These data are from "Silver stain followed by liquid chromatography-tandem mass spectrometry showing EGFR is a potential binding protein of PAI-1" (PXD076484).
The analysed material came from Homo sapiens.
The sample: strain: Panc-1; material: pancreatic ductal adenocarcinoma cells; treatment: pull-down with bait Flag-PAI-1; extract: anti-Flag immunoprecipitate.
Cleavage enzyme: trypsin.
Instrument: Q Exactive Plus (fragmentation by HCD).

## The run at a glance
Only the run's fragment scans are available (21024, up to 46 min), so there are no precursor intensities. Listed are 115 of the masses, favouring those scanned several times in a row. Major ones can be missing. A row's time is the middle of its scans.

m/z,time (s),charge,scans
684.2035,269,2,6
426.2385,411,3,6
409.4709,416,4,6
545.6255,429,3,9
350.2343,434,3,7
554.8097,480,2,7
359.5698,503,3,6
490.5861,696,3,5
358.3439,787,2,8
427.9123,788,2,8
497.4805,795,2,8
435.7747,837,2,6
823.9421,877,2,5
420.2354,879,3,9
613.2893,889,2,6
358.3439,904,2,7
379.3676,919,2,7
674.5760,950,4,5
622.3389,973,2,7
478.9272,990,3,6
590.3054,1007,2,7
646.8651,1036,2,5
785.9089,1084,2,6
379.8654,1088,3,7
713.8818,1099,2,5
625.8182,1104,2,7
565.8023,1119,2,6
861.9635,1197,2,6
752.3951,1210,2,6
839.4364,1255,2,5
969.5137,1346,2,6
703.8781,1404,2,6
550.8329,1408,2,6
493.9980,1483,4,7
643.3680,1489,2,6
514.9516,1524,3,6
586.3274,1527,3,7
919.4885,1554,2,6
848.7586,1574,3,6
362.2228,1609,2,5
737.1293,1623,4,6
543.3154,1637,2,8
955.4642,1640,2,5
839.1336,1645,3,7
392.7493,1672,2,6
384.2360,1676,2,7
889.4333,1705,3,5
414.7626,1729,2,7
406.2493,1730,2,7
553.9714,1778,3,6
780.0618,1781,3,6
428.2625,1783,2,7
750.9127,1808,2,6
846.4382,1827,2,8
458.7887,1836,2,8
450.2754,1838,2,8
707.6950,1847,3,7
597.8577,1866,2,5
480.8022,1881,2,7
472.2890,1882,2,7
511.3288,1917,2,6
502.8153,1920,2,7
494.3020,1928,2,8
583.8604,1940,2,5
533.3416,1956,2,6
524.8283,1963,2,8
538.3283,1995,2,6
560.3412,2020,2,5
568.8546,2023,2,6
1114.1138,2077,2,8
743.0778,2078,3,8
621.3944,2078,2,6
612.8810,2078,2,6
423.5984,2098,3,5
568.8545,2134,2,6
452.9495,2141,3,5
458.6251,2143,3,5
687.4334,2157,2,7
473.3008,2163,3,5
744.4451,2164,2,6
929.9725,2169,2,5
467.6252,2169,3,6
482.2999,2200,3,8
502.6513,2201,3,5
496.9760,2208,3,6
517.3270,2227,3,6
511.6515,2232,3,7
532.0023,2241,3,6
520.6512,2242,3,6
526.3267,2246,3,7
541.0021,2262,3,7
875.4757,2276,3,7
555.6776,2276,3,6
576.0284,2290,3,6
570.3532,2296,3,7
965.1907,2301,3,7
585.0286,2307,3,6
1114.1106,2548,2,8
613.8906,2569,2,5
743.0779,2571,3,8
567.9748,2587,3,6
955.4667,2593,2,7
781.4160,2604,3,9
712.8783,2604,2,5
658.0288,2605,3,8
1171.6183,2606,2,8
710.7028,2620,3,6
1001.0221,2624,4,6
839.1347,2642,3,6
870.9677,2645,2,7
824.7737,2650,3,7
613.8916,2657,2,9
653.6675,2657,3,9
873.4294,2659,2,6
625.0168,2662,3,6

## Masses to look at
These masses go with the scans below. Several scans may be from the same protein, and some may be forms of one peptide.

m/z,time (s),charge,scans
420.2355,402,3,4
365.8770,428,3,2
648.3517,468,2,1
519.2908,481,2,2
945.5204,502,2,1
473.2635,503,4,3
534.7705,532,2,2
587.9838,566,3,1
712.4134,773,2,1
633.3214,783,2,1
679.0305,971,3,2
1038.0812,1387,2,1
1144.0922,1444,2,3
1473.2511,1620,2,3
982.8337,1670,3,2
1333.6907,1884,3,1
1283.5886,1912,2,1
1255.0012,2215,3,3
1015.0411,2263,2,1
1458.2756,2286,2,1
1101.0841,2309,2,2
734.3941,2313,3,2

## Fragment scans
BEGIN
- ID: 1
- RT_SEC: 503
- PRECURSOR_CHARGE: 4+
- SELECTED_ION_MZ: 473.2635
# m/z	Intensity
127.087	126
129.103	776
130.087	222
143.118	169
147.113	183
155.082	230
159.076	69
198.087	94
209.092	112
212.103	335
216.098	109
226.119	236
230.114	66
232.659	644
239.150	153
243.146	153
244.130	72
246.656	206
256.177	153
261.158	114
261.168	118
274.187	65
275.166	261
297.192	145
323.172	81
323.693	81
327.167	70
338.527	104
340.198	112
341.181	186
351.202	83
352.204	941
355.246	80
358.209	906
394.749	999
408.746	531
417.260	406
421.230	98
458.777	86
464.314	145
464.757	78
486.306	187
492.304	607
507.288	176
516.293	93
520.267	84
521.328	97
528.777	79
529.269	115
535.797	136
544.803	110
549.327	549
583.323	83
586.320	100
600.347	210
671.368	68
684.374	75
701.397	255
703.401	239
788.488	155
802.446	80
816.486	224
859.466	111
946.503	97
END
Labelled peaks:
y1 +K	147.113
y2 +N	261.158
y3 +P	358.209
y4 +K	486.306
y5 +N	600.347
y6 +T	701.397
y6 2+	351.202
y7 +T	802.446
y8 +G	859.466
y9 +S	946.503
y13 2+	671.368
b2 +VR	256.177
b3 +V	355.246
b4 +H	492.304
b4 2+	246.656
b5 +G	549.327
b5 2+	275.166
b6 2+ +P	323.693
b7 +G	703.401
b7 2+	352.204
b8 +I	816.486
b8 2+	408.746
b10 2+ +QS	516.293
b11 2+ +G	544.803
y1-H2O	129.103
y1-NH3	130.087
y2-H2O	243.146
y2-NH3	244.130
y3-H2O	340.198
y3-NH3	341.181
y5-NH3	583.323
y6-NH3	684.374
y8-H2O 2+	421.230
y10-H2O 2+	528.777
y10-NH3 2+	529.269
b2-NH3	239.150
b10-H2O 2+	507.288
b11-H2O 2+	535.797
b12-H2O 2+	586.320
a4	464.314
a8	788.488
internal-GP-CO	127.087
internal-GP	155.082
internal-GT	159.076
internal-QS-H2O	198.087
internal-PN	212.103
internal-QS	216.098
Best candidate: VRVHGPGIQSGTTNKPNK 99%
Source protein: Filamin-A (FLNA, P21333)

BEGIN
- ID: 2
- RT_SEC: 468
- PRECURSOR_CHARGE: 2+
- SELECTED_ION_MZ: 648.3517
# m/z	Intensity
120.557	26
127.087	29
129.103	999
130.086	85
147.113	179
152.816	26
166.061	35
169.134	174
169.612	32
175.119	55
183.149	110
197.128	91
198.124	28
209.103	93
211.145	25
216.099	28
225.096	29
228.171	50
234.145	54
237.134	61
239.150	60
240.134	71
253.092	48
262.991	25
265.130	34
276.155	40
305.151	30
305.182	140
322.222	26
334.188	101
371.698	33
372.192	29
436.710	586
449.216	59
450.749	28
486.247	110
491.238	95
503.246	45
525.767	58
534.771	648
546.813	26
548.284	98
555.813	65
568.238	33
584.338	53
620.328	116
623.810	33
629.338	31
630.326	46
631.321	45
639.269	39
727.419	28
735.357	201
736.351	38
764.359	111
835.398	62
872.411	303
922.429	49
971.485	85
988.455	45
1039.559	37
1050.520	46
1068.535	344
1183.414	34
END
Labelled peaks:
y1 +K	147.113
b2 +PV	197.128
b3 +H	334.188
b4 +D	449.216
b5 +V	548.284
b7 +TD	764.359
b8 +A	835.398
b9 +S	922.429
b10 +K	1050.520
b10 2+	525.767
y1-H2O	129.103
y1-NH3	130.086
y2-H2O	228.171
b6-H2O	631.321
a2	169.134
Best candidate: PVHDVTDASKVK 99%
Source protein: Filamin-A (FLNA, P21333)

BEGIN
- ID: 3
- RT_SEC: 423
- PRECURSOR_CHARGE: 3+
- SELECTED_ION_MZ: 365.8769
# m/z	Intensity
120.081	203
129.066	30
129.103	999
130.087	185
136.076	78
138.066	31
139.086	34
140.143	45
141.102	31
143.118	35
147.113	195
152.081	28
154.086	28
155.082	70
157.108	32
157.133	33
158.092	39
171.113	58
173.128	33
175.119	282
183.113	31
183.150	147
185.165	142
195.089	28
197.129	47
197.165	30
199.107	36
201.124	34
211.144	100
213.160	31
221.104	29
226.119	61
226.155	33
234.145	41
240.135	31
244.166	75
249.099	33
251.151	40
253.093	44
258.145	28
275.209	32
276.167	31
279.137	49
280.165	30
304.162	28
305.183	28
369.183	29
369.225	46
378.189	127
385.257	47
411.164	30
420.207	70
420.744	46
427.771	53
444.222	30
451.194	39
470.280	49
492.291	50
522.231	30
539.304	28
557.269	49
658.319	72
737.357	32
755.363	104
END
Labelled peaks:
y1 +K	147.113
y2 +S	234.145
y3 +A	305.183
y4 +D	420.207
y5 +H	557.269
y5 2+	279.137
y6 +T	658.319
y7 +P	755.363
y7 2+	378.189
y1-H2O	129.103
y1-NH3	130.087
y7-H2O	737.357
y7-H2O 2+	369.183
b2-NH3	211.144
internal-HDAS	411.164
internal-PTHD	451.194
internal-PTHDA	522.231
Best candidate: KVLPTHDASK 99%
Source protein: Filamin-A (FLNA, P21333)

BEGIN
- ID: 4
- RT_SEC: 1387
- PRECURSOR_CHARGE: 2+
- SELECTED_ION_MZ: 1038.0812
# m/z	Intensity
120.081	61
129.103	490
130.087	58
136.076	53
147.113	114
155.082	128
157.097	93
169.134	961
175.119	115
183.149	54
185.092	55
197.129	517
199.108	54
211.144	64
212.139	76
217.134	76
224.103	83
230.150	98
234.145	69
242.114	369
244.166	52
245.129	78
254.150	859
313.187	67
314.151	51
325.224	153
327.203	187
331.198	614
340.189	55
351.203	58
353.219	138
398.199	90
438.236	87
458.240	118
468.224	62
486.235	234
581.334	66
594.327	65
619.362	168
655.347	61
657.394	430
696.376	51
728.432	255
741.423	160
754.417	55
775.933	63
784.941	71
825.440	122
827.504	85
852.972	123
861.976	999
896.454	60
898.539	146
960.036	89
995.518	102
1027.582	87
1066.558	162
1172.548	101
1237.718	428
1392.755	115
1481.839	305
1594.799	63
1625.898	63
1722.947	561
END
Labelled peaks:
y1 +K	147.113
y2 +S	234.145
y3 +P	331.198
y6 +PTK	657.394
y7 +A	728.432
y8 +V	827.504
y9 +A	898.539
y10 +E	1027.582
y12 +PL	1237.718
y12 2+	619.362
y14 +PF	1481.839
y14 2+	741.423
y15 2+ +S	784.941
y16 +G	1625.898
y17 +P	1722.947
y17 2+	861.976
y19 2+ +PV	960.036
b2 +GV	157.097
b3 +P	254.150
b4 +V	353.219
b7 +PGS	594.327
y1-NH3	130.087
y3-H2O	313.187
y15-H2O 2+	775.933
y17-H2O 2+	852.972
a2	129.103
a4	325.224
internal-PG	155.082
internal-VP-CO	169.134
internal-PL-CO	183.149
internal-SP	185.092
internal-VP	197.129
internal-PT	199.108
internal-PL	211.144
internal-TK-H2O	212.139
internal-PF-CO	217.134
internal-PGS-H2O	224.103
internal-TK	230.150
internal-PGS	242.114
internal-PF	245.129
internal-PTK	327.203
internal-PLE	340.189
internal-PVPG	351.203
internal-PVPGS	438.236
internal-PGSPF	486.235
internal-PLEAVA	581.334
internal-PFPLEA	655.347
Imm-F	120.081
Best candidate: GVPVPGSPFPLEAVAPTKPSK 99%
Source protein: Filamin-A (FLNA, P21333)

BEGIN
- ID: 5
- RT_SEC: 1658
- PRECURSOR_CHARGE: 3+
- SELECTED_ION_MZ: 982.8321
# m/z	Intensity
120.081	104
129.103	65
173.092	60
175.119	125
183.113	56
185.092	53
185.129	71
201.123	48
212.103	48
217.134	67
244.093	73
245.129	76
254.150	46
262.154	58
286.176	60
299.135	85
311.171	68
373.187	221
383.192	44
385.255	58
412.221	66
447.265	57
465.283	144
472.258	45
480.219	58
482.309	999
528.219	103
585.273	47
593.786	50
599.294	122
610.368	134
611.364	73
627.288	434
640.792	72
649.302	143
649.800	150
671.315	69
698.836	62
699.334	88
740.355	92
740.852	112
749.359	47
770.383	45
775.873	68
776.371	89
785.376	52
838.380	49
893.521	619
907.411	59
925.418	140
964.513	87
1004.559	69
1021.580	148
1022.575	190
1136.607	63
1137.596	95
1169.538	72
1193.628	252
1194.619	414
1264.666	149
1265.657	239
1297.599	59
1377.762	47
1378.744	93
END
Labelled peaks:
y1 +R	175.119
y3 +PL	385.255
y4 +P	482.309
y5 +Q	610.368
y8 +PSV	893.521
y8 2+	447.265
y9 +Q	1021.580
y10 +D	1136.607
y11 +G	1193.628
y12 +A	1264.666
b5	528.219
b6 +V	627.288
b8 +PN	838.380
b9 +S	925.418
b11 +PF	1169.538
b11 2+	585.273
b12 +Q	1297.599
b12 2+	649.302
b13 2+ +V	698.836
b14 2+ +T	749.359
y4-NH3	465.283
y9-NH3	1004.559
b9-H2O	907.411
b12-NH3 2+	640.792
b14-H2O 2+	740.355
b14-NH3 2+	740.852
b15-H2O 2+	775.873
b15-NH3 2+	776.371
a6	599.294
internal-TA	173.092
internal-VT-H2O	183.113
internal-SP	185.092
internal-AL	185.129
internal-VT	201.123
internal-PN	212.103
internal-PF-CO	217.134
internal-DQ	244.093
internal-PF	245.129
internal-TAL	286.176
internal-PNS	299.135
internal-VPN	311.171
internal-PFQ	373.187
internal-QPSV	412.221
internal-PFQV	472.258
internal-PNSPFQ	671.315
Imm-F	120.081
b12 2+ isotope	649.800
b13 2+ isotope	699.334
y9 isotope	1022.575
Best candidate: FGGEHVPNSPFQVTALAGDQPSVQPPLR as its M+1 isotope 70%; else FGGEHVPNSPFQVTALAGDQ(+0.98)PSVQPPLR 10%
Source protein: Filamin-A (FLNA, P21333), if the peptide is right

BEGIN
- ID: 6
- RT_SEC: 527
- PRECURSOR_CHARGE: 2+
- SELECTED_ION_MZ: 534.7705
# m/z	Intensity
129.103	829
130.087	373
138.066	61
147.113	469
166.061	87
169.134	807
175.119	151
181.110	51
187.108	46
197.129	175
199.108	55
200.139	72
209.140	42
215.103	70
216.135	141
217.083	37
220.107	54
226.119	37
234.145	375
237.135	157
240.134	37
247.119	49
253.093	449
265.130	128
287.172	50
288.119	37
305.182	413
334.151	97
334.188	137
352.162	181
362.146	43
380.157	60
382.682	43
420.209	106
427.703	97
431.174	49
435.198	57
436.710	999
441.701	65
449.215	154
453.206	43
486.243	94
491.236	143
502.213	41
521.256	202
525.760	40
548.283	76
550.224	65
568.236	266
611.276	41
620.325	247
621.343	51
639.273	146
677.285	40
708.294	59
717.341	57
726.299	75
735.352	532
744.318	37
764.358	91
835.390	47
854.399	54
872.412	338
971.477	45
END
Against scan 2, the neutral mass is about 227.16 Da lighter. The peaks in common include that scan's b2, b3, b4, b5, b7, b8 and y1.
Labelled peaks:
y1 +K	147.113
y2 +S	234.145
y3 +A	305.182
y4 +D	420.209
y5 +T	521.256
y6 +V	620.325
y7 +D	735.352
y8 +H	872.412
y8 2+	436.710
y9 +V	971.477
y9 2+	486.243
b2 +PV	197.129
b3 +H	334.188
b4 +D	449.215
b5 +V	548.283
b7 +TD	764.358
b7 2+	382.682
b8 +A	835.390
y1-H2O	129.103
y1-NH3	130.087
y2-H2O	216.135
y3-H2O	287.172
y7-H2O	717.341
y8-H2O	854.399
y8-H2O 2+	427.703
a2	169.134
precursor-H2O 2+	525.760
internal-DV-CO	187.108
internal-VH-CO	209.140
internal-DV	215.103
internal-TD	217.083
internal-VH	237.135
internal-HD	253.093
internal-TDA	288.119
internal-VHD	352.162
internal-HDVT	453.206
Best candidate: PVHDVTDASK 99%
Source protein: Filamin-A (FLNA, P21333)

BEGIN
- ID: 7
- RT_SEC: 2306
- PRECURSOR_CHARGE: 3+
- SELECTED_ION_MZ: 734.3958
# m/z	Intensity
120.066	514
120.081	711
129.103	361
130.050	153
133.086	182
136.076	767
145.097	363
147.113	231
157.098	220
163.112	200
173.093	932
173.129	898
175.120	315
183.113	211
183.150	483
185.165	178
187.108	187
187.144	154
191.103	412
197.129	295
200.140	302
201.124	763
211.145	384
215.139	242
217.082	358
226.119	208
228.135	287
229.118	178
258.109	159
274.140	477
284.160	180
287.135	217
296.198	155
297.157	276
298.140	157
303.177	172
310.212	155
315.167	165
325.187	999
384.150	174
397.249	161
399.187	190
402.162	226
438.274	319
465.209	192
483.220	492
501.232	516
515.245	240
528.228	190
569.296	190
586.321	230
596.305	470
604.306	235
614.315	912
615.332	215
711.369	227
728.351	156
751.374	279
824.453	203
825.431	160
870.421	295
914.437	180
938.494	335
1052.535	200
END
Labelled peaks:
y1 +T	120.066
y2 +A	191.103
b2 +VG	157.098
b4 +SA	315.167
b6 +AD	501.232
b7 +I	614.315
b8 +P	711.369
b9 +I	824.453
b10 +N	938.494
y2-H2O	173.093
y3-H2O	274.140
b3-H2O	226.119
b4-H2O	297.157
b6-H2O	483.220
b7-H2O	596.305
a2	129.103
a7	586.321
internal-AAD	258.109
internal-GSAA	287.135
internal-PIN	325.187
internal-IPIN	438.274
Best candidate: VGSAADIPINISETDLSLLTAT 90%
Source protein: Filamin-A (FLNA, P21333)

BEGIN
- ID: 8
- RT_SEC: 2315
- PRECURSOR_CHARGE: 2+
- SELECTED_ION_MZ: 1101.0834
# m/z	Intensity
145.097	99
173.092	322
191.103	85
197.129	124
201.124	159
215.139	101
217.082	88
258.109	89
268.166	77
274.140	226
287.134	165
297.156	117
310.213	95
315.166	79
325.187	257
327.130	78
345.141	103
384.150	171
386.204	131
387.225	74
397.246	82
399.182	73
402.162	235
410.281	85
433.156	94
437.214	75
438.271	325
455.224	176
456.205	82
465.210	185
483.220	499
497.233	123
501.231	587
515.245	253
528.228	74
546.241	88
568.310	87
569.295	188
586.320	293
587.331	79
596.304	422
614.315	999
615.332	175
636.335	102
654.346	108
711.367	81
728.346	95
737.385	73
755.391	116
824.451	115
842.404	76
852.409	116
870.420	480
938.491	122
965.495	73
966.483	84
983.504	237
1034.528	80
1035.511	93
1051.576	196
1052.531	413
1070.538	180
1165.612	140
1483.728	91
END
The same neutral mass as scan 7, at another charge and at about the same time. Shared peaks include that scan's b4, b6, b7, b8, b9, b10 and y2.
Labelled peaks:
y2 +AT	191.103
b4	315.166
b5 +A	386.204
b6 +D	501.231
b7 +I	614.315
b8 +P	711.367
b9 +I	824.451
b10 +N	938.491
b11 +I	1051.576
b15	1483.728
y2-H2O	173.092
y3-H2O	274.140
y4-H2O	387.225
b4-H2O	297.156
b6-H2O	483.220
b7-H2O	596.304
a7	586.320
internal-AAD	258.109
internal-GSAA	287.134
internal-PIN	325.187
internal-SAAD	345.141
internal-SETD	433.156
internal-IPIN	438.271
internal-PINISE	654.346
Best candidate: VGSAADIPINISETDLSLLTAT 90%
Source protein: Filamin-A (FLNA, P21333)

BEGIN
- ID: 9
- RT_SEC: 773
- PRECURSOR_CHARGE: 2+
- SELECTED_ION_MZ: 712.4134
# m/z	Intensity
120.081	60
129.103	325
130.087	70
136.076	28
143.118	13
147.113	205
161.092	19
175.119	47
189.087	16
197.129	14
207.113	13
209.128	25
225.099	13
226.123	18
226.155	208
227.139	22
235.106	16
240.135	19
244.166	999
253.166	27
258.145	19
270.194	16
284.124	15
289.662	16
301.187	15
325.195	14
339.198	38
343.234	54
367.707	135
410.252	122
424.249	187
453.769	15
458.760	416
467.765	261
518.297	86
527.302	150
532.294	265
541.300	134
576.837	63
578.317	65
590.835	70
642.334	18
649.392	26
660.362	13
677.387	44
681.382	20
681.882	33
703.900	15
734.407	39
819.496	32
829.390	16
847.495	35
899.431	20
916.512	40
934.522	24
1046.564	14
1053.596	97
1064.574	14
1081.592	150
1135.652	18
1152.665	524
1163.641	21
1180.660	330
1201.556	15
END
Labelled peaks:
y1 +K	147.113
y2 +P	244.166
y3 +V	343.234
b2 +LR	270.194
b5 +NGH	578.317
b6 +V	677.387
b6 2+	339.198
b7 +G	734.407
b7 2+	367.707
b8 +I	847.495
b8 2+	424.249
b9 +S	934.522
b9 2+	467.765
b10 +F	1081.592
b10 2+	541.300
b11 +V	1180.660
b11 2+	590.835
y1-H2O	129.103
y1-NH3	130.087
y2-H2O	226.155
y2-NH3	227.139
b2-NH3	253.166
b6-NH3	660.362
b9-H2O	916.512
b9-H2O 2+	458.760
b10-NH3	1064.574
b10-H2O 2+	532.294
b11-NH3	1163.641
a6	649.392
a8	819.496
a10	1053.596
a11	1152.665
precursor-NH3 2+	703.900
internal-VP	197.129
internal-SF-CO	207.113
internal-SF	235.106
internal-GIS-H2O	240.135
internal-GIS	258.145
Imm-F	120.081
Best candidate: LRNGHVGISFVPK 99%
Source protein: Filamin-A (FLNA, P21333)

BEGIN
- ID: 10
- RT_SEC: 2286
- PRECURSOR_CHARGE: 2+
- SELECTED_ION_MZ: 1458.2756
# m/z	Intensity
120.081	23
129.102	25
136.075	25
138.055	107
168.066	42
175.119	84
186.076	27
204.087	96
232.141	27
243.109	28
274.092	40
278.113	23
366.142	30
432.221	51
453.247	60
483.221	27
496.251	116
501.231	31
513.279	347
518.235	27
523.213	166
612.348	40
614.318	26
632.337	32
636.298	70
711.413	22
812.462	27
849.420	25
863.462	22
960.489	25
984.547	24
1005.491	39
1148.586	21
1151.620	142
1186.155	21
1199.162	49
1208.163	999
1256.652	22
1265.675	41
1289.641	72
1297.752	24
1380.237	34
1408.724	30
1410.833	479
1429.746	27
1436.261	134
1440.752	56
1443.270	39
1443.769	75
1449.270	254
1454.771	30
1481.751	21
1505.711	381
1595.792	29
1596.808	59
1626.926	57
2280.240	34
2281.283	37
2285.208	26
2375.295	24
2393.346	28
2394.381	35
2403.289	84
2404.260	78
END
Labelled peaks:
y1 +R	175.119
y2 +G	232.141
y5 +PPS	513.279
y6 +V	612.348
y7 +V	711.413
y8 +T	812.462
y10 +TA	984.547
y13 +SLL	1297.752
y14 +L	1410.833
y22	2280.240
y23 +I	2393.346
y24 2+ +D(+21.98)	1265.675
y27 2+ +SAA	1380.237
y28 2+ +G	1408.724
b6	523.213
b7 +I	636.298
b13	1289.641
b15 +TD	1505.711
b24	2403.289
y5-NH3	496.251
a2	129.102
precursor-H2O 2+	1449.270
Best candidate: VGSAADIPINISETDLSLLTATVVPPSGR with a sodium ion in place of a proton (+21.982 Da) (unlocalised) 90%
Source protein: Filamin-A (FLNA, P21333)

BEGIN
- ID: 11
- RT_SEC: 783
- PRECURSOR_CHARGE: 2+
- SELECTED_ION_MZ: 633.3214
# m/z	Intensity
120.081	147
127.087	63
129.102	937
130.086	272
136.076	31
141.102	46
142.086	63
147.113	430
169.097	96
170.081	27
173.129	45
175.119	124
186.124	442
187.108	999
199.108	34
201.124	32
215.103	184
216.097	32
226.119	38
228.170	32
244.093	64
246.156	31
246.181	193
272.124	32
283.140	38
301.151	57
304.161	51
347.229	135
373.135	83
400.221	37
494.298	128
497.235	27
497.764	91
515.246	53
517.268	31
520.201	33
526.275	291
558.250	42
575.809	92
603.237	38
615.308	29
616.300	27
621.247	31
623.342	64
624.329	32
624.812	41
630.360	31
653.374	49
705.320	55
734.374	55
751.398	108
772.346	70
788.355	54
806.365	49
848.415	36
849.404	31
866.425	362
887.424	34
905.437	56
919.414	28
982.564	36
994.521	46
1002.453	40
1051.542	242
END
Labelled peaks:
y1 +K	147.113
y2 +V	246.181
y3 +T	347.229
y4 +F	494.298
y5 +E	623.342
y6 +Q	751.398
y7 +D	866.425
y8 +K	994.521
y8 2+	497.764
y9 +G	1051.542
y9 2+	526.275
y10 2+ +V	575.809
b2 +DV	215.103
b3 +G	272.124
b4 +K	400.221
b5 +D	515.246
b7 +QE	772.346
b8 +F	919.414
y1-H2O	129.102
y1-NH3	130.086
y2-H2O	228.170
y6-NH3	734.374
y7-H2O	848.415
y7-NH3	849.404
y9-H2O 2+	517.268
b5-H2O	497.235
b9-H2O	1002.453
a2	187.108
precursor-NH3 2+	624.812
internal-TV-CO	173.129
internal-GK	186.124
internal-TV	201.124
internal-DQ-CO	216.097
internal-DQ	244.093
internal-GKD	301.151
internal-DQE	373.135
internal-DQEF	520.201
Imm-F	120.081
Best candidate: DVGKDQEFTVK 99%
Source protein: Filamin-A (FLNA, P21333)

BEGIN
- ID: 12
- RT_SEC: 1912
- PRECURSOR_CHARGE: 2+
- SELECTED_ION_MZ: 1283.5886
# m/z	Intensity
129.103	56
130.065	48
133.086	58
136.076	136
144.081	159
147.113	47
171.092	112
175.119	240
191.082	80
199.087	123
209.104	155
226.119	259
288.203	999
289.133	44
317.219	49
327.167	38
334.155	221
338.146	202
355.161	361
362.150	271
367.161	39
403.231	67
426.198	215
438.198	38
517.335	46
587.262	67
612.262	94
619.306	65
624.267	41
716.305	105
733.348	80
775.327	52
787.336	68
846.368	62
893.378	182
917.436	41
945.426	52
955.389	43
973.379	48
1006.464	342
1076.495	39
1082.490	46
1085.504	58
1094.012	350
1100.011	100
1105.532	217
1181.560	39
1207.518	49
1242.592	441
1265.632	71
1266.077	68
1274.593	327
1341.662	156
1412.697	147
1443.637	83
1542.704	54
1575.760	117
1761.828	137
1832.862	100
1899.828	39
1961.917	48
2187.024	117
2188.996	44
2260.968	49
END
Labelled peaks: no assignments
Best candidate: unassigned

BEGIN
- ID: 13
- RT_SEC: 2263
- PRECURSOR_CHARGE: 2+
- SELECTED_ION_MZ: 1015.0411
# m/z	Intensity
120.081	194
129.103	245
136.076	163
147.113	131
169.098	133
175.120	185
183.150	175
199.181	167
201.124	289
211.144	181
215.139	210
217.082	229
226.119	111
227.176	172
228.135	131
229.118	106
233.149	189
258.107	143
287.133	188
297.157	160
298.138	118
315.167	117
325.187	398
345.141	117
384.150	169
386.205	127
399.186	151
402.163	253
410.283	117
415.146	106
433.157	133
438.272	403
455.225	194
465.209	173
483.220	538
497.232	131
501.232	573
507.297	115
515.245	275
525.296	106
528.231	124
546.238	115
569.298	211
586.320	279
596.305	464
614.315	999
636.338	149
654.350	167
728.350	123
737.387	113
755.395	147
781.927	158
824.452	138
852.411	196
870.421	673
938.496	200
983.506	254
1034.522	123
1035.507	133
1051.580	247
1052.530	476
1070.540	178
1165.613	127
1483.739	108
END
Relative to scan 8, this peptide measures about 172.08 Da lighter. Shared peaks include scan 8's b4, b5, b6, b7, b9, b10, b11 and b15.
Labelled peaks:
y2 +LT	233.149
b4	315.167
b5 +A	386.205
b6 +D	501.232
b7 +I	614.315
b9 +PI	824.452
b10 +N	938.496
b11 +I	1051.580
b15	1483.739
y2-H2O	215.139
b3-H2O	226.119
b4-H2O	297.157
b6-H2O	483.220
b7-H2O	596.305
a2	129.103
a7	586.320
internal-AAD	258.107
internal-GSAA	287.133
internal-PIN	325.187
internal-SAAD	345.141
internal-SETD	433.157
internal-IPIN	438.272
internal-PINISE	654.350
Best candidate: VGSAADIPINISETDLSLLT 90%
Source protein: Filamin-A (FLNA, P21333)

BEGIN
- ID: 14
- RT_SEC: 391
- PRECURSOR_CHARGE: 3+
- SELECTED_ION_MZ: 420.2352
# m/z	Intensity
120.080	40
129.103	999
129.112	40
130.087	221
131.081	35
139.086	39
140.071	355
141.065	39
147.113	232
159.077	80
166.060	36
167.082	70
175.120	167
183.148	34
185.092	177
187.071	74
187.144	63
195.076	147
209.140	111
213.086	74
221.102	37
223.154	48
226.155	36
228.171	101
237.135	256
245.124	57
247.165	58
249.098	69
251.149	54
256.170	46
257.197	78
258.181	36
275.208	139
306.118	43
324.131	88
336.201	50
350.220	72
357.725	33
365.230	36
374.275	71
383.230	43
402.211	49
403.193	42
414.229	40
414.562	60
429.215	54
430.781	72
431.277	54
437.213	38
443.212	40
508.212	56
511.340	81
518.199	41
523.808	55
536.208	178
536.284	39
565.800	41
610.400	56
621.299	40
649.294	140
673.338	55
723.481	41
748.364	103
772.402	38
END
Labelled peaks:
y1 +K	147.113
y2 +K	275.208
y3 +V	374.275
y4 +H	511.340
y4 2+	256.170
y5 +V	610.400
y6 +L	723.481
y7 2+ +H	430.781
y9 2+ +GE	523.808
b2 +ET(-18.01)	213.086
b5 +GEH	536.208
b6 +L	649.294
b7 +V	748.364
b8 2+ +H	443.212
y1-H2O	129.103
y1-NH3	130.087
y2-H2O	257.197
y2-NH3	258.181
b2-H2O	195.076
b5-H2O	518.199
a2	185.092
a5	508.212
a6	621.299
precursor-H2O 3+	414.229
precursor-NH3 3+	414.562
internal-GEH-H2O	306.118
internal-GEH	324.131
internal-VHV	336.201
internal-HLV	350.220
internal-HVK	365.230
internal-GEHL	437.213
Best candidate: ET(-18.01)GEHLVHVKK 55%; else E(-18.01)TGEHLVHVKK 35%
Source protein: Filamin-A (FLNA, P21333)

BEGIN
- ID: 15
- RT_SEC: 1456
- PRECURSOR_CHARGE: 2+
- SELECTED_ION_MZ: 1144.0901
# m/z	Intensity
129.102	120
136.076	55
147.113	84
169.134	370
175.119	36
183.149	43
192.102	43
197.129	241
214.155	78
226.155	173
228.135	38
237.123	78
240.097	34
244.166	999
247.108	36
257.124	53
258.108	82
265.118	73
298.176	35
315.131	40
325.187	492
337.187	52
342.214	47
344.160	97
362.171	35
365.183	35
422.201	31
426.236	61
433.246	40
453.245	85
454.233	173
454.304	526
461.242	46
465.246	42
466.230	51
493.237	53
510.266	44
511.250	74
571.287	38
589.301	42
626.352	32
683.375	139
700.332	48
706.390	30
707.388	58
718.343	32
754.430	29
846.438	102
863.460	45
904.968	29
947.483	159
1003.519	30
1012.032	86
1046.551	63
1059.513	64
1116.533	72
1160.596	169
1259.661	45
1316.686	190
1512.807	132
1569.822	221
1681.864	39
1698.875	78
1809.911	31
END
Labelled peaks:
y1 +K	147.113
y2 +P	244.166
y4 +PI	454.304
y6 +GD	626.352
y7 +G	683.375
y8 +Y	846.438
y9 +T	947.483
y10 +V	1046.551
y11 +N	1160.596
y12 +V	1259.661
y13 +G	1316.686
y15 +PV	1512.807
y16 +G	1569.822
y17 +Q(+0.98)	1698.875
y20 2+ +PVQ	1012.032
b2 +YT	265.118
b3 +P	362.171
b4 +V	461.242
b5 +Q	589.301
b6 +Q(+0.98)	718.343
y1-H2O	129.102
y2-H2O	226.155
y18-NH3	1809.911
y18-H2O 2+	904.968
y20-NH3 2+	1003.519
b2-H2O	247.108
b3-H2O	344.160
b5-H2O	571.287
b6-H2O	700.332
a2	237.123
a4	433.246
internal-PV-CO	169.134
internal-PV	197.129
internal-VQ	228.135
internal-QQ(+0.98)	258.108
internal-TPV	298.176
internal-QQ(+0.98)G	315.131
internal-PVQ	325.187
internal-TPVQ	426.236
internal-PVQQ(+0.98)	454.233
internal-PVQQ(+0.98)G	511.250
Imm-Y	136.076
Best candidate: YTPVQQ(+0.98)GPVGVNVTYGGDPIPK 99%
Source protein: Filamin-A (FLNA, P21333)

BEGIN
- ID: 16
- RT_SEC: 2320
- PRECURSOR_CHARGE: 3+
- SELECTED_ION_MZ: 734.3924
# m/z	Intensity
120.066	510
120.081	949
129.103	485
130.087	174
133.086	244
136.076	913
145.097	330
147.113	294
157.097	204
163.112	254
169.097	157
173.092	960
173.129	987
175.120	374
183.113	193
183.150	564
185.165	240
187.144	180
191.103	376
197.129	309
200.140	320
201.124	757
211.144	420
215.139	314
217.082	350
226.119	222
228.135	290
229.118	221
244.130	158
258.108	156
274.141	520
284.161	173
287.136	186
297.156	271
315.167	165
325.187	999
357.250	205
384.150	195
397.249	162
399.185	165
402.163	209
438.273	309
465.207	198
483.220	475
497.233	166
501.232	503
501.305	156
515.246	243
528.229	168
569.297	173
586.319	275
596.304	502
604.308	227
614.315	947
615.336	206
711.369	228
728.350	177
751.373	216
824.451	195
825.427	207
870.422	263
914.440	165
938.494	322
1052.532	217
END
Same neutral mass as scan 8, in a different charge state and at about the same time. Recurring here: that scan's b4, b6, b7, b8, b9, b10 and y2.
Labelled peaks:
y1 +T	120.066
y2 +A	191.103
b2 +VG	157.097
b3 +S	244.130
b4 +A	315.167
b6 +AD	501.232
b7 +I	614.315
b8 +P	711.369
b9 +I	824.451
b10 +N	938.494
y2-H2O	173.092
y3-H2O	274.141
b3-H2O	226.119
b4-H2O	297.156
b6-H2O	483.220
b7-H2O	596.304
a2	129.103
a7	586.319
internal-AAD	258.108
internal-GSAA	287.136
internal-PIN	325.187
internal-IPIN	438.273
Best candidate: VGSAADIPINISETDLSLLTAT 90%
Source protein: Filamin-A (FLNA, P21333)

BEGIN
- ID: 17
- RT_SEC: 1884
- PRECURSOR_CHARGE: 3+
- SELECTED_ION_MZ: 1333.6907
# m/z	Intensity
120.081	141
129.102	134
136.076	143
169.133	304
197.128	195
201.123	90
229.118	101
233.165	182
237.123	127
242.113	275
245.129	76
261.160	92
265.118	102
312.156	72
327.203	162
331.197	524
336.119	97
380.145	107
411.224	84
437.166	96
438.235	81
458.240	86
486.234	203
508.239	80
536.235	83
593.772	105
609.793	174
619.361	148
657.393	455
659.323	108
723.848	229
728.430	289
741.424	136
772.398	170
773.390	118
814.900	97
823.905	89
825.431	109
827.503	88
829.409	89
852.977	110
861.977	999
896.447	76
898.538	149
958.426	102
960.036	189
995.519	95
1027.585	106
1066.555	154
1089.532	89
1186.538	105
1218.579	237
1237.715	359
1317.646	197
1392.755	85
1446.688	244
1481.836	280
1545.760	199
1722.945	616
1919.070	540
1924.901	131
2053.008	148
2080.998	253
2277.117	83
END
Against scan 4, this peptide measures about 1923.90 Da heavier. The peaks in common include that scan's y10, y12, y12 2+, y14, y14 2+, y17, y17 2+ and y19 2+. Shifted by that mass: that scan's b2 to 2080.998 (b18 here), b4 to 2277.117 (b20 here).
Labelled peaks:
y3 +PSK	331.197
y6 +PTK	657.393
y7 +A	728.430
y8 +V	827.503
y9 +A	898.538
y10 +E	1027.585
y12 +PL	1237.715
y12 2+	619.361
y14 +PF	1481.836
y14 2+	741.424
y17 +PGS	1722.945
y17 2+	861.977
y19 +PV	1919.070
y19 2+	960.036
b2 +FL	261.160
b6	772.398
b9 +GPY	1089.532
b10 +E	1218.579
b10 2+	609.793
b11 +V	1317.646
b11 2+	659.323
b12 +E	1446.688
b12 2+	723.848
b13 +V	1545.760
b13 2+	773.390
b14 2+ +T	823.905
b16 +YD	1924.901
b18 +GV	2080.998
b20 +PV	2277.117
y1-H2O	129.102
y17-H2O 2+	852.977
b14-H2O 2+	814.900
a2	233.165
internal-VP-CO	169.133
internal-VP	197.128
internal-VT	201.123
internal-EV	229.118
internal-TY-CO	237.123
internal-PGS	242.113
internal-PF	245.129
internal-TY	265.118
internal-PTK	327.203
internal-YDG	336.119
internal-TYD	380.145
internal-PLEA	411.224
internal-TYDG	437.166
internal-PVPGS	438.235
internal-PGSPF	486.234
Imm-F	120.081
Imm-Y	136.076
Best candidate: FLPREEGPYEVEVTYDGVPVPGSPFPLEAVAPTKPSK 99%
Source protein: Filamin-A (FLNA, P21333)

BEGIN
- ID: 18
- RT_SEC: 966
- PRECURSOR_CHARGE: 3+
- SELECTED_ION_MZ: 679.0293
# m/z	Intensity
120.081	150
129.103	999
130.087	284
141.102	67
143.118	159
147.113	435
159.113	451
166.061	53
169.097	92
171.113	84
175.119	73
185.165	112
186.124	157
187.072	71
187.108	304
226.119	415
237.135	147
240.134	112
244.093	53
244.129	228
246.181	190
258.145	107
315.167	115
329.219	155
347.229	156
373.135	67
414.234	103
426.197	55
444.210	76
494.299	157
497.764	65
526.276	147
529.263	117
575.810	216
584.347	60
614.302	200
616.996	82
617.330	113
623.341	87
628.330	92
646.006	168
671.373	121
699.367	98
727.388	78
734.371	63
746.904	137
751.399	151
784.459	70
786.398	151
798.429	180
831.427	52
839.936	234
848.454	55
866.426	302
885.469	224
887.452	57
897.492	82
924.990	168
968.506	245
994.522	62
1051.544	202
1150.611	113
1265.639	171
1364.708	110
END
Against scan 11, this peptide measures about 769.44 Da heavier. Shared peaks include that scan's y5, y6, y7, y8, y8 2+, y9, y9 2+ and y10 2+.
Labelled peaks:
y1 +K	147.113
y2 +V	246.181
y3 +T	347.229
y4 +F	494.299
y5 +E	623.341
y6 +Q	751.399
y7 +D	866.426
y8 +K	994.522
y8 2+	497.764
y9 +G	1051.544
y9 2+	526.276
y10 +V	1150.611
y10 2+	575.810
y11 +D	1265.639
y12 +V	1364.708
y13 2+ +K	746.904
y15 2+ +GE	839.936
y17 2+ +GL	924.990
y17 3+	616.996
y18 2+ +S	968.506
y18 3+	646.006
b2 +VS	187.108
b3 +G	244.129
b5 +LG	414.234
b7 +EK	671.373
b9 +VD	885.469
y1-H2O	129.103
y1-NH3	130.087
y3-H2O	329.219
y6-NH3	734.371
y15-NH3 2+	831.427
b2-H2O	169.097
b3-H2O	226.119
a2	159.113
internal-GL-CO	143.118
internal-GL	171.113
internal-GK	186.124
internal-GE	187.072
internal-EK-H2O	240.134
internal-DQ	244.093
internal-EK	258.145
internal-GEK	315.167
internal-DQE	373.135
Imm-F	120.081
y17 3+ isotope	617.330
Best candidate: VSGLGEKVDVGKDQEFTVK 99%
Source protein: Filamin-A (FLNA, P21333)

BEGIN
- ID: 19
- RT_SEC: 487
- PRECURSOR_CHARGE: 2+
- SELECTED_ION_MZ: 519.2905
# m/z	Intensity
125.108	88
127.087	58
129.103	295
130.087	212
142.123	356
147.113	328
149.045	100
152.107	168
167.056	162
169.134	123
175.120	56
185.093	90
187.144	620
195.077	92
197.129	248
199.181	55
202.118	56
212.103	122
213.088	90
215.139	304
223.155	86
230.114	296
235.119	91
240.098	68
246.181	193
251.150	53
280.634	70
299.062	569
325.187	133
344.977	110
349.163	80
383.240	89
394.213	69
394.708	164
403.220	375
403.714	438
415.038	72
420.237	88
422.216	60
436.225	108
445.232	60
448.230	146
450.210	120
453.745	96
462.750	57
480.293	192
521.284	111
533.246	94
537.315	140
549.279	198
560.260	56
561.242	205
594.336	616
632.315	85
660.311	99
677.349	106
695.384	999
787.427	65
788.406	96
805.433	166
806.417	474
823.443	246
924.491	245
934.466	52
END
Labelled peaks:
y1 +K	147.113
y2 +V	246.181
y3 +H	383.240
y4 +P	480.293
y5 +G	537.315
y6 +G	594.336
y7 +T	695.384
y8 +Q	823.443
y9 +T	924.491
y9 2+	462.750
b2 +LT	215.139
y1-H2O	129.103
y1-NH3	130.087
y8-H2O	805.433
y8-NH3	806.417
y8-H2O 2+	403.220
y8-NH3 2+	403.714
y9-H2O 2+	453.745
b2-H2O	197.129
b3-H2O	325.187
a2	187.144
internal-TQ-CO	202.118
internal-GGP	212.103
internal-TQ	230.114
internal-PH	235.119
internal-GGPH	349.163
Best candidate: LTQTGGPHVK 99%
Source protein: Filamin-A (FLNA, P21333)

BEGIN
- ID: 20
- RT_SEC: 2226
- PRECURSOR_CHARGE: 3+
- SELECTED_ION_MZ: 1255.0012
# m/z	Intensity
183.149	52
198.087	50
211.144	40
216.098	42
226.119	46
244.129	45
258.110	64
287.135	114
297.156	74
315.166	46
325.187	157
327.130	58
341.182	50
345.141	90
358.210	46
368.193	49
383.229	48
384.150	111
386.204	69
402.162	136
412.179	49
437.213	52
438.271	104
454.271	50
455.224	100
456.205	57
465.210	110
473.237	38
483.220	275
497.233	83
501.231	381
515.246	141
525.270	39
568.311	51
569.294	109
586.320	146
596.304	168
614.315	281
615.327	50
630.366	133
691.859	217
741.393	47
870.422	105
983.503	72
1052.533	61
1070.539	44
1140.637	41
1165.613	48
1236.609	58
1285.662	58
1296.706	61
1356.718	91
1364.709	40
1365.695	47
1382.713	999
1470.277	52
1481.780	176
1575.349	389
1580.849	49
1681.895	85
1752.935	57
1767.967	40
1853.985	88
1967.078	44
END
Relative to scan 7, this peptide measures about 1561.82 Da heavier. Shared peaks include that scan's b4, b6 and b7. Moved by the same mass: that scan's y1 to 1681.895 (y15 here), y2 to 1752.935 (y16 here).
Labelled peaks:
y5	630.366
y11	1285.662
y12 +P	1382.713
y12 2+	691.859
y13 +V	1481.780
y13 2+	741.393
y14 +V	1580.849
y15 +T	1681.895
y16 +A	1752.935
y17 +T	1853.985
y18 +L	1967.078
y21 2+ +LSL	1140.637
y25 2+	1356.718
y27 2+ +NI	1470.277
y29 2+ +PI	1575.349
b3 +VGS	244.129
b4 +A	315.166
b5 +A	386.204
b6 +D	501.231
b7 +I	614.315
y12-H2O	1364.709
y12-NH3	1365.695
b3-H2O	226.119
b4-H2O	297.156
b5-H2O	368.193
b6-H2O	483.220
b7-H2O	596.304
a5	358.210
a6	473.237
a7	586.320
internal-IP-CO	183.149
internal-GSA-H2O	198.087
internal-IP	211.144
internal-GSA	216.098
internal-AAD	258.110
internal-GSAA	287.135
internal-PIN	325.187
internal-SAAD	345.141
internal-IPIN	438.271
Best candidate: VGSAADIPINISETDLSLLTATVVPPSGREEPC(+57.02)LLK 90%
Source protein: Filamin-A (FLNA, P21333)

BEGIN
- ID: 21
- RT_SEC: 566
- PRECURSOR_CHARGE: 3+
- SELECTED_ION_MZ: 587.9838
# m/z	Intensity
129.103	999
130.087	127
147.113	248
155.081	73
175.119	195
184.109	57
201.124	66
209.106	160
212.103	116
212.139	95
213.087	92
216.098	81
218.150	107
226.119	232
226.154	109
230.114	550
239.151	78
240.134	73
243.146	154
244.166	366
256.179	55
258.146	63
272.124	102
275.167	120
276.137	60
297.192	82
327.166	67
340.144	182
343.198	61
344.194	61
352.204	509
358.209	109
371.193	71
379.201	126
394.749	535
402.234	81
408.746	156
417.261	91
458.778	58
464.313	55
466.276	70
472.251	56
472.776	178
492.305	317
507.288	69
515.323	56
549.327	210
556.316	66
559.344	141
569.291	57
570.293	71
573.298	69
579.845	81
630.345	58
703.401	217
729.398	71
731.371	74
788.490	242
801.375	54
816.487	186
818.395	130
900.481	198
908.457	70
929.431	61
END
Against scan 1, the neutral mass is about 128.10 Da lighter. Recurring here: scan 1's b2, b4, b5, b5 2+, b7, b7 2+, b8 and b8 2+. Shifted by that mass: that scan's y3 to 230.114 (y2 here), y4 to 358.209 (y3 here), y5 to 472.251 (y4 here), y6 to 573.298 (y5 here), y8 to 731.371 (y7 here).
Labelled peaks:
y2 +PN	230.114
y3 +K	358.209
y4 +N	472.251
y5 +T	573.298
y7 +GT	731.371
y8 +S	818.395
b2 +VR	256.179
b4 +VH	492.305
b5 +G	549.327
b5 2+	275.167
b7 +PG	703.401
b7 2+	352.204
b8 +I	816.487
b8 2+	408.746
b9 2+ +Q	472.776
y2-H2O	212.103
y2-NH3	213.087
y8-NH3	801.375
y9-NH3	929.431
b2-NH3	239.151
b7-H2O 2+	343.198
b10-H2O 2+	507.288
a4	464.313
a8	788.490
internal-TNK	344.194
Best candidate: VRVHGPGIQSGTTNKPN 99%
Source protein: Filamin-A (FLNA, P21333)

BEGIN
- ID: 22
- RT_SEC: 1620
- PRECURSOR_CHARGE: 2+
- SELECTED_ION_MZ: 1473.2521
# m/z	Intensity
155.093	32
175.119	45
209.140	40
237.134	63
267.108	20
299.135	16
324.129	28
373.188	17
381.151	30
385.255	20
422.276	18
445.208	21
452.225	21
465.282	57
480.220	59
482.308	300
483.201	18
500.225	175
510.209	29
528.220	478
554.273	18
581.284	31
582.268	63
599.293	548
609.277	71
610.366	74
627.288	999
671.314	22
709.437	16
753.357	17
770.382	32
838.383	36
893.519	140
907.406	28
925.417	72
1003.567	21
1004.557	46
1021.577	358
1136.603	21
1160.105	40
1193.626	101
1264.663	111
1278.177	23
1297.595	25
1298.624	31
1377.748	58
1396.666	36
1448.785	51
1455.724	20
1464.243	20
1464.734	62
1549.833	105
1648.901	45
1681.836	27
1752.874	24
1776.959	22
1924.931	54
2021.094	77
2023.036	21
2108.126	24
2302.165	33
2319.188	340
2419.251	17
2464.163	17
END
Labelled peaks:
y1 +R	175.119
y3 +PL	385.255
y4 +P	482.308
y5 +Q	610.366
y6 +V	709.437
y8 +PS	893.519
y9 +Q	1021.577
y10 +D	1136.603
y11 +G	1193.626
y12 +A	1264.663
y13 +L	1377.748
y14 +A	1448.785
y15 +T	1549.833
y16 +V	1648.901
y17 +Q	1776.959
y19 +PF	2021.094
y20 +S	2108.126
y22 +PN	2319.188
y22 2+	1160.105
y24 2+ +HV	1278.177
b5	528.220
b6 +V	627.288
b8 +PN	838.383
b9 +S	925.417
b12 +PFQ	1297.595
b13 +V	1396.666
b16 +TAL	1681.836
b17 +A	1752.874
b19 +GD	1924.931
y4-NH3	465.282
y9-H2O	1003.567
y9-NH3	1004.557
y22-NH3	2302.165
b5-H2O	510.209
b6-H2O	609.277
b9-H2O	907.406
a5	500.225
a6	599.293
precursor-H2O 2+	1464.243
precursor-NH3 2+	1464.734
internal-HV-CO	209.140
internal-HV	237.134
internal-EH	267.108
internal-PNS	299.135
internal-GEH	324.129
internal-PFQ	373.188
internal-GGEH	381.151
internal-PNSPFQ	671.314
Best candidate: FGGEHVPNSPFQVTALAGDQPSVQPPLR 99%
Source protein: Filamin-A (FLNA, P21333)

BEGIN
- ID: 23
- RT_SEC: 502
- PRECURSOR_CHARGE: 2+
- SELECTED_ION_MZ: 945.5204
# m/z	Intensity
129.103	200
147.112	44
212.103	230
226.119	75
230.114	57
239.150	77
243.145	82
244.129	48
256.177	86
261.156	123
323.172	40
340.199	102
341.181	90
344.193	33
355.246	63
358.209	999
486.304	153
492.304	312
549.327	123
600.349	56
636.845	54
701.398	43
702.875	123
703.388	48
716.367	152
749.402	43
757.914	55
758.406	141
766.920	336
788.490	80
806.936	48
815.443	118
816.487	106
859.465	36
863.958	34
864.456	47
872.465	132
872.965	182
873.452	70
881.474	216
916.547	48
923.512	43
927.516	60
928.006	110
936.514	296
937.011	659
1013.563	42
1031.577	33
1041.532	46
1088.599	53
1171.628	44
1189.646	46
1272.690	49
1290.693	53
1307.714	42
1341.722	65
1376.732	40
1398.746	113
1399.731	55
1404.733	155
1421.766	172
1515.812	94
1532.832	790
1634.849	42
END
The same neutral mass as scan 1, in a different charge state and at about the same time. The peaks in common include that scan's b8, y1, y2, y3, y4, y5, y6 and y8.
Labelled peaks:
y1 +K	147.112
y2 +N	261.156
y3 +P	358.209
y4 +K	486.304
y5 +N	600.349
y6 +T	701.398
y8 +GT	859.465
y13	1341.722
y14 +G	1398.746
y16 +VH	1634.849
b2 +VR	256.177
b3 +V	355.246
b4 +H	492.304
b5 +G	549.327
b8 +PGI	816.487
b10 +QS	1031.577
b11 +G	1088.599
b12 +T	1189.646
b13 +T	1290.693
b14 +N	1404.733
b14 2+	702.875
b15 +K	1532.832
b15 2+	766.920
b16 2+ +P	815.443
b17 2+ +N	872.465
y1-H2O	129.103
y2-H2O	243.145
y2-NH3	244.129
y3-H2O	340.199
y3-NH3	341.181
b2-NH3	239.150
b9-NH3	927.516
b10-H2O	1013.563
b12-H2O	1171.628
b13-H2O	1272.690
b13-H2O 2+	636.845
b15-NH3	1515.812
b15-H2O 2+	757.914
b15-NH3 2+	758.406
b16-NH3 2+	806.936
b17-NH3 2+	863.958
a8	788.490
precursor-H2O 2+	936.514
precursor-NH3 2+	937.011
internal-PN	212.103
internal-TNK	344.193
b17-NH3 2+ isotope	864.456
b17 2+ isotope	872.965
Best candidate: VRVHGPGIQSGTTNKPNK 99%
Source protein: Filamin-A (FLNA, P21333)

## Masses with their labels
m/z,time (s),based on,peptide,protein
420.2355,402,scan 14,ET(-18.01)GEHLVHVKK (site uncertain),FLNA
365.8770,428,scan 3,KVLPTHDASK,FLNA
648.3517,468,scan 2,PVHDVTDASKVK,FLNA
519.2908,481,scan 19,LTQTGGPHVK,FLNA
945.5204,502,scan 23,VRVHGPGIQSGTTNKPNK,FLNA
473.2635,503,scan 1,VRVHGPGIQSGTTNKPNK,FLNA
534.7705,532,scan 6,PVHDVTDASK,FLNA
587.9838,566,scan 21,VRVHGPGIQSGTTNKPN,FLNA
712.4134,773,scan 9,LRNGHVGISFVPK,FLNA
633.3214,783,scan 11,DVGKDQEFTVK,FLNA
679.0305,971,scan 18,VSGLGEKVDVGKDQEFTVK,FLNA
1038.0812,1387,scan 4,GVPVPGSPFPLEAVAPTKPSK,FLNA
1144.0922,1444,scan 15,YTPVQQ(+0.98)GPVGVNVTYGGDPIPK,FLNA
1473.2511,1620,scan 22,FGGEHVPNSPFQVTALAGDQPSVQPPLR,FLNA
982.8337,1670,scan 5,FGGEHVPNSPFQVTALAGDQPSVQPPLR as its M+1 isotope (uncertain),"FLNA, if the peptide is right"
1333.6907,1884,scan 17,FLPREEGPYEVEVTYDGVPVPGSPFPLEAVAPTKPSK,FLNA
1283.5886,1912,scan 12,unknown,-
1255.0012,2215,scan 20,VGSAADIPINISETDLSLLTATVVPPSGREEPC(+57.02)LLK,FLNA
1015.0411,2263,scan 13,VGSAADIPINISETDLSLLT,FLNA
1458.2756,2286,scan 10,VGSAADIPINISETDLSLLTATVVPPSGR with a sodium ion in place of a proton (+21.982 Da) (unlocalised),FLNA
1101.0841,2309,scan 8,VGSAADIPINISETDLSLLTAT,FLNA
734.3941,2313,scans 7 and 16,VGSAADIPINISETDLSLLTAT,FLNA

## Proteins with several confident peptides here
- Scans 1, 2, 3, 4, 6, 7, 8, 9, 10, 11, 13, 14, 15, 16, 17, 18, 19, 20, 21, 22 and 23: 18 peptides of Filamin-A (FLNA, P21333). These scans cover residues 937-958, 976-994, 1033-1069, 1285-1294, 1358-1375, 1441-1452, 1538-1547, 1726-1753, 1965-2000 and 2002-2025 of its 2647 residues. Scan 5 may belong here too.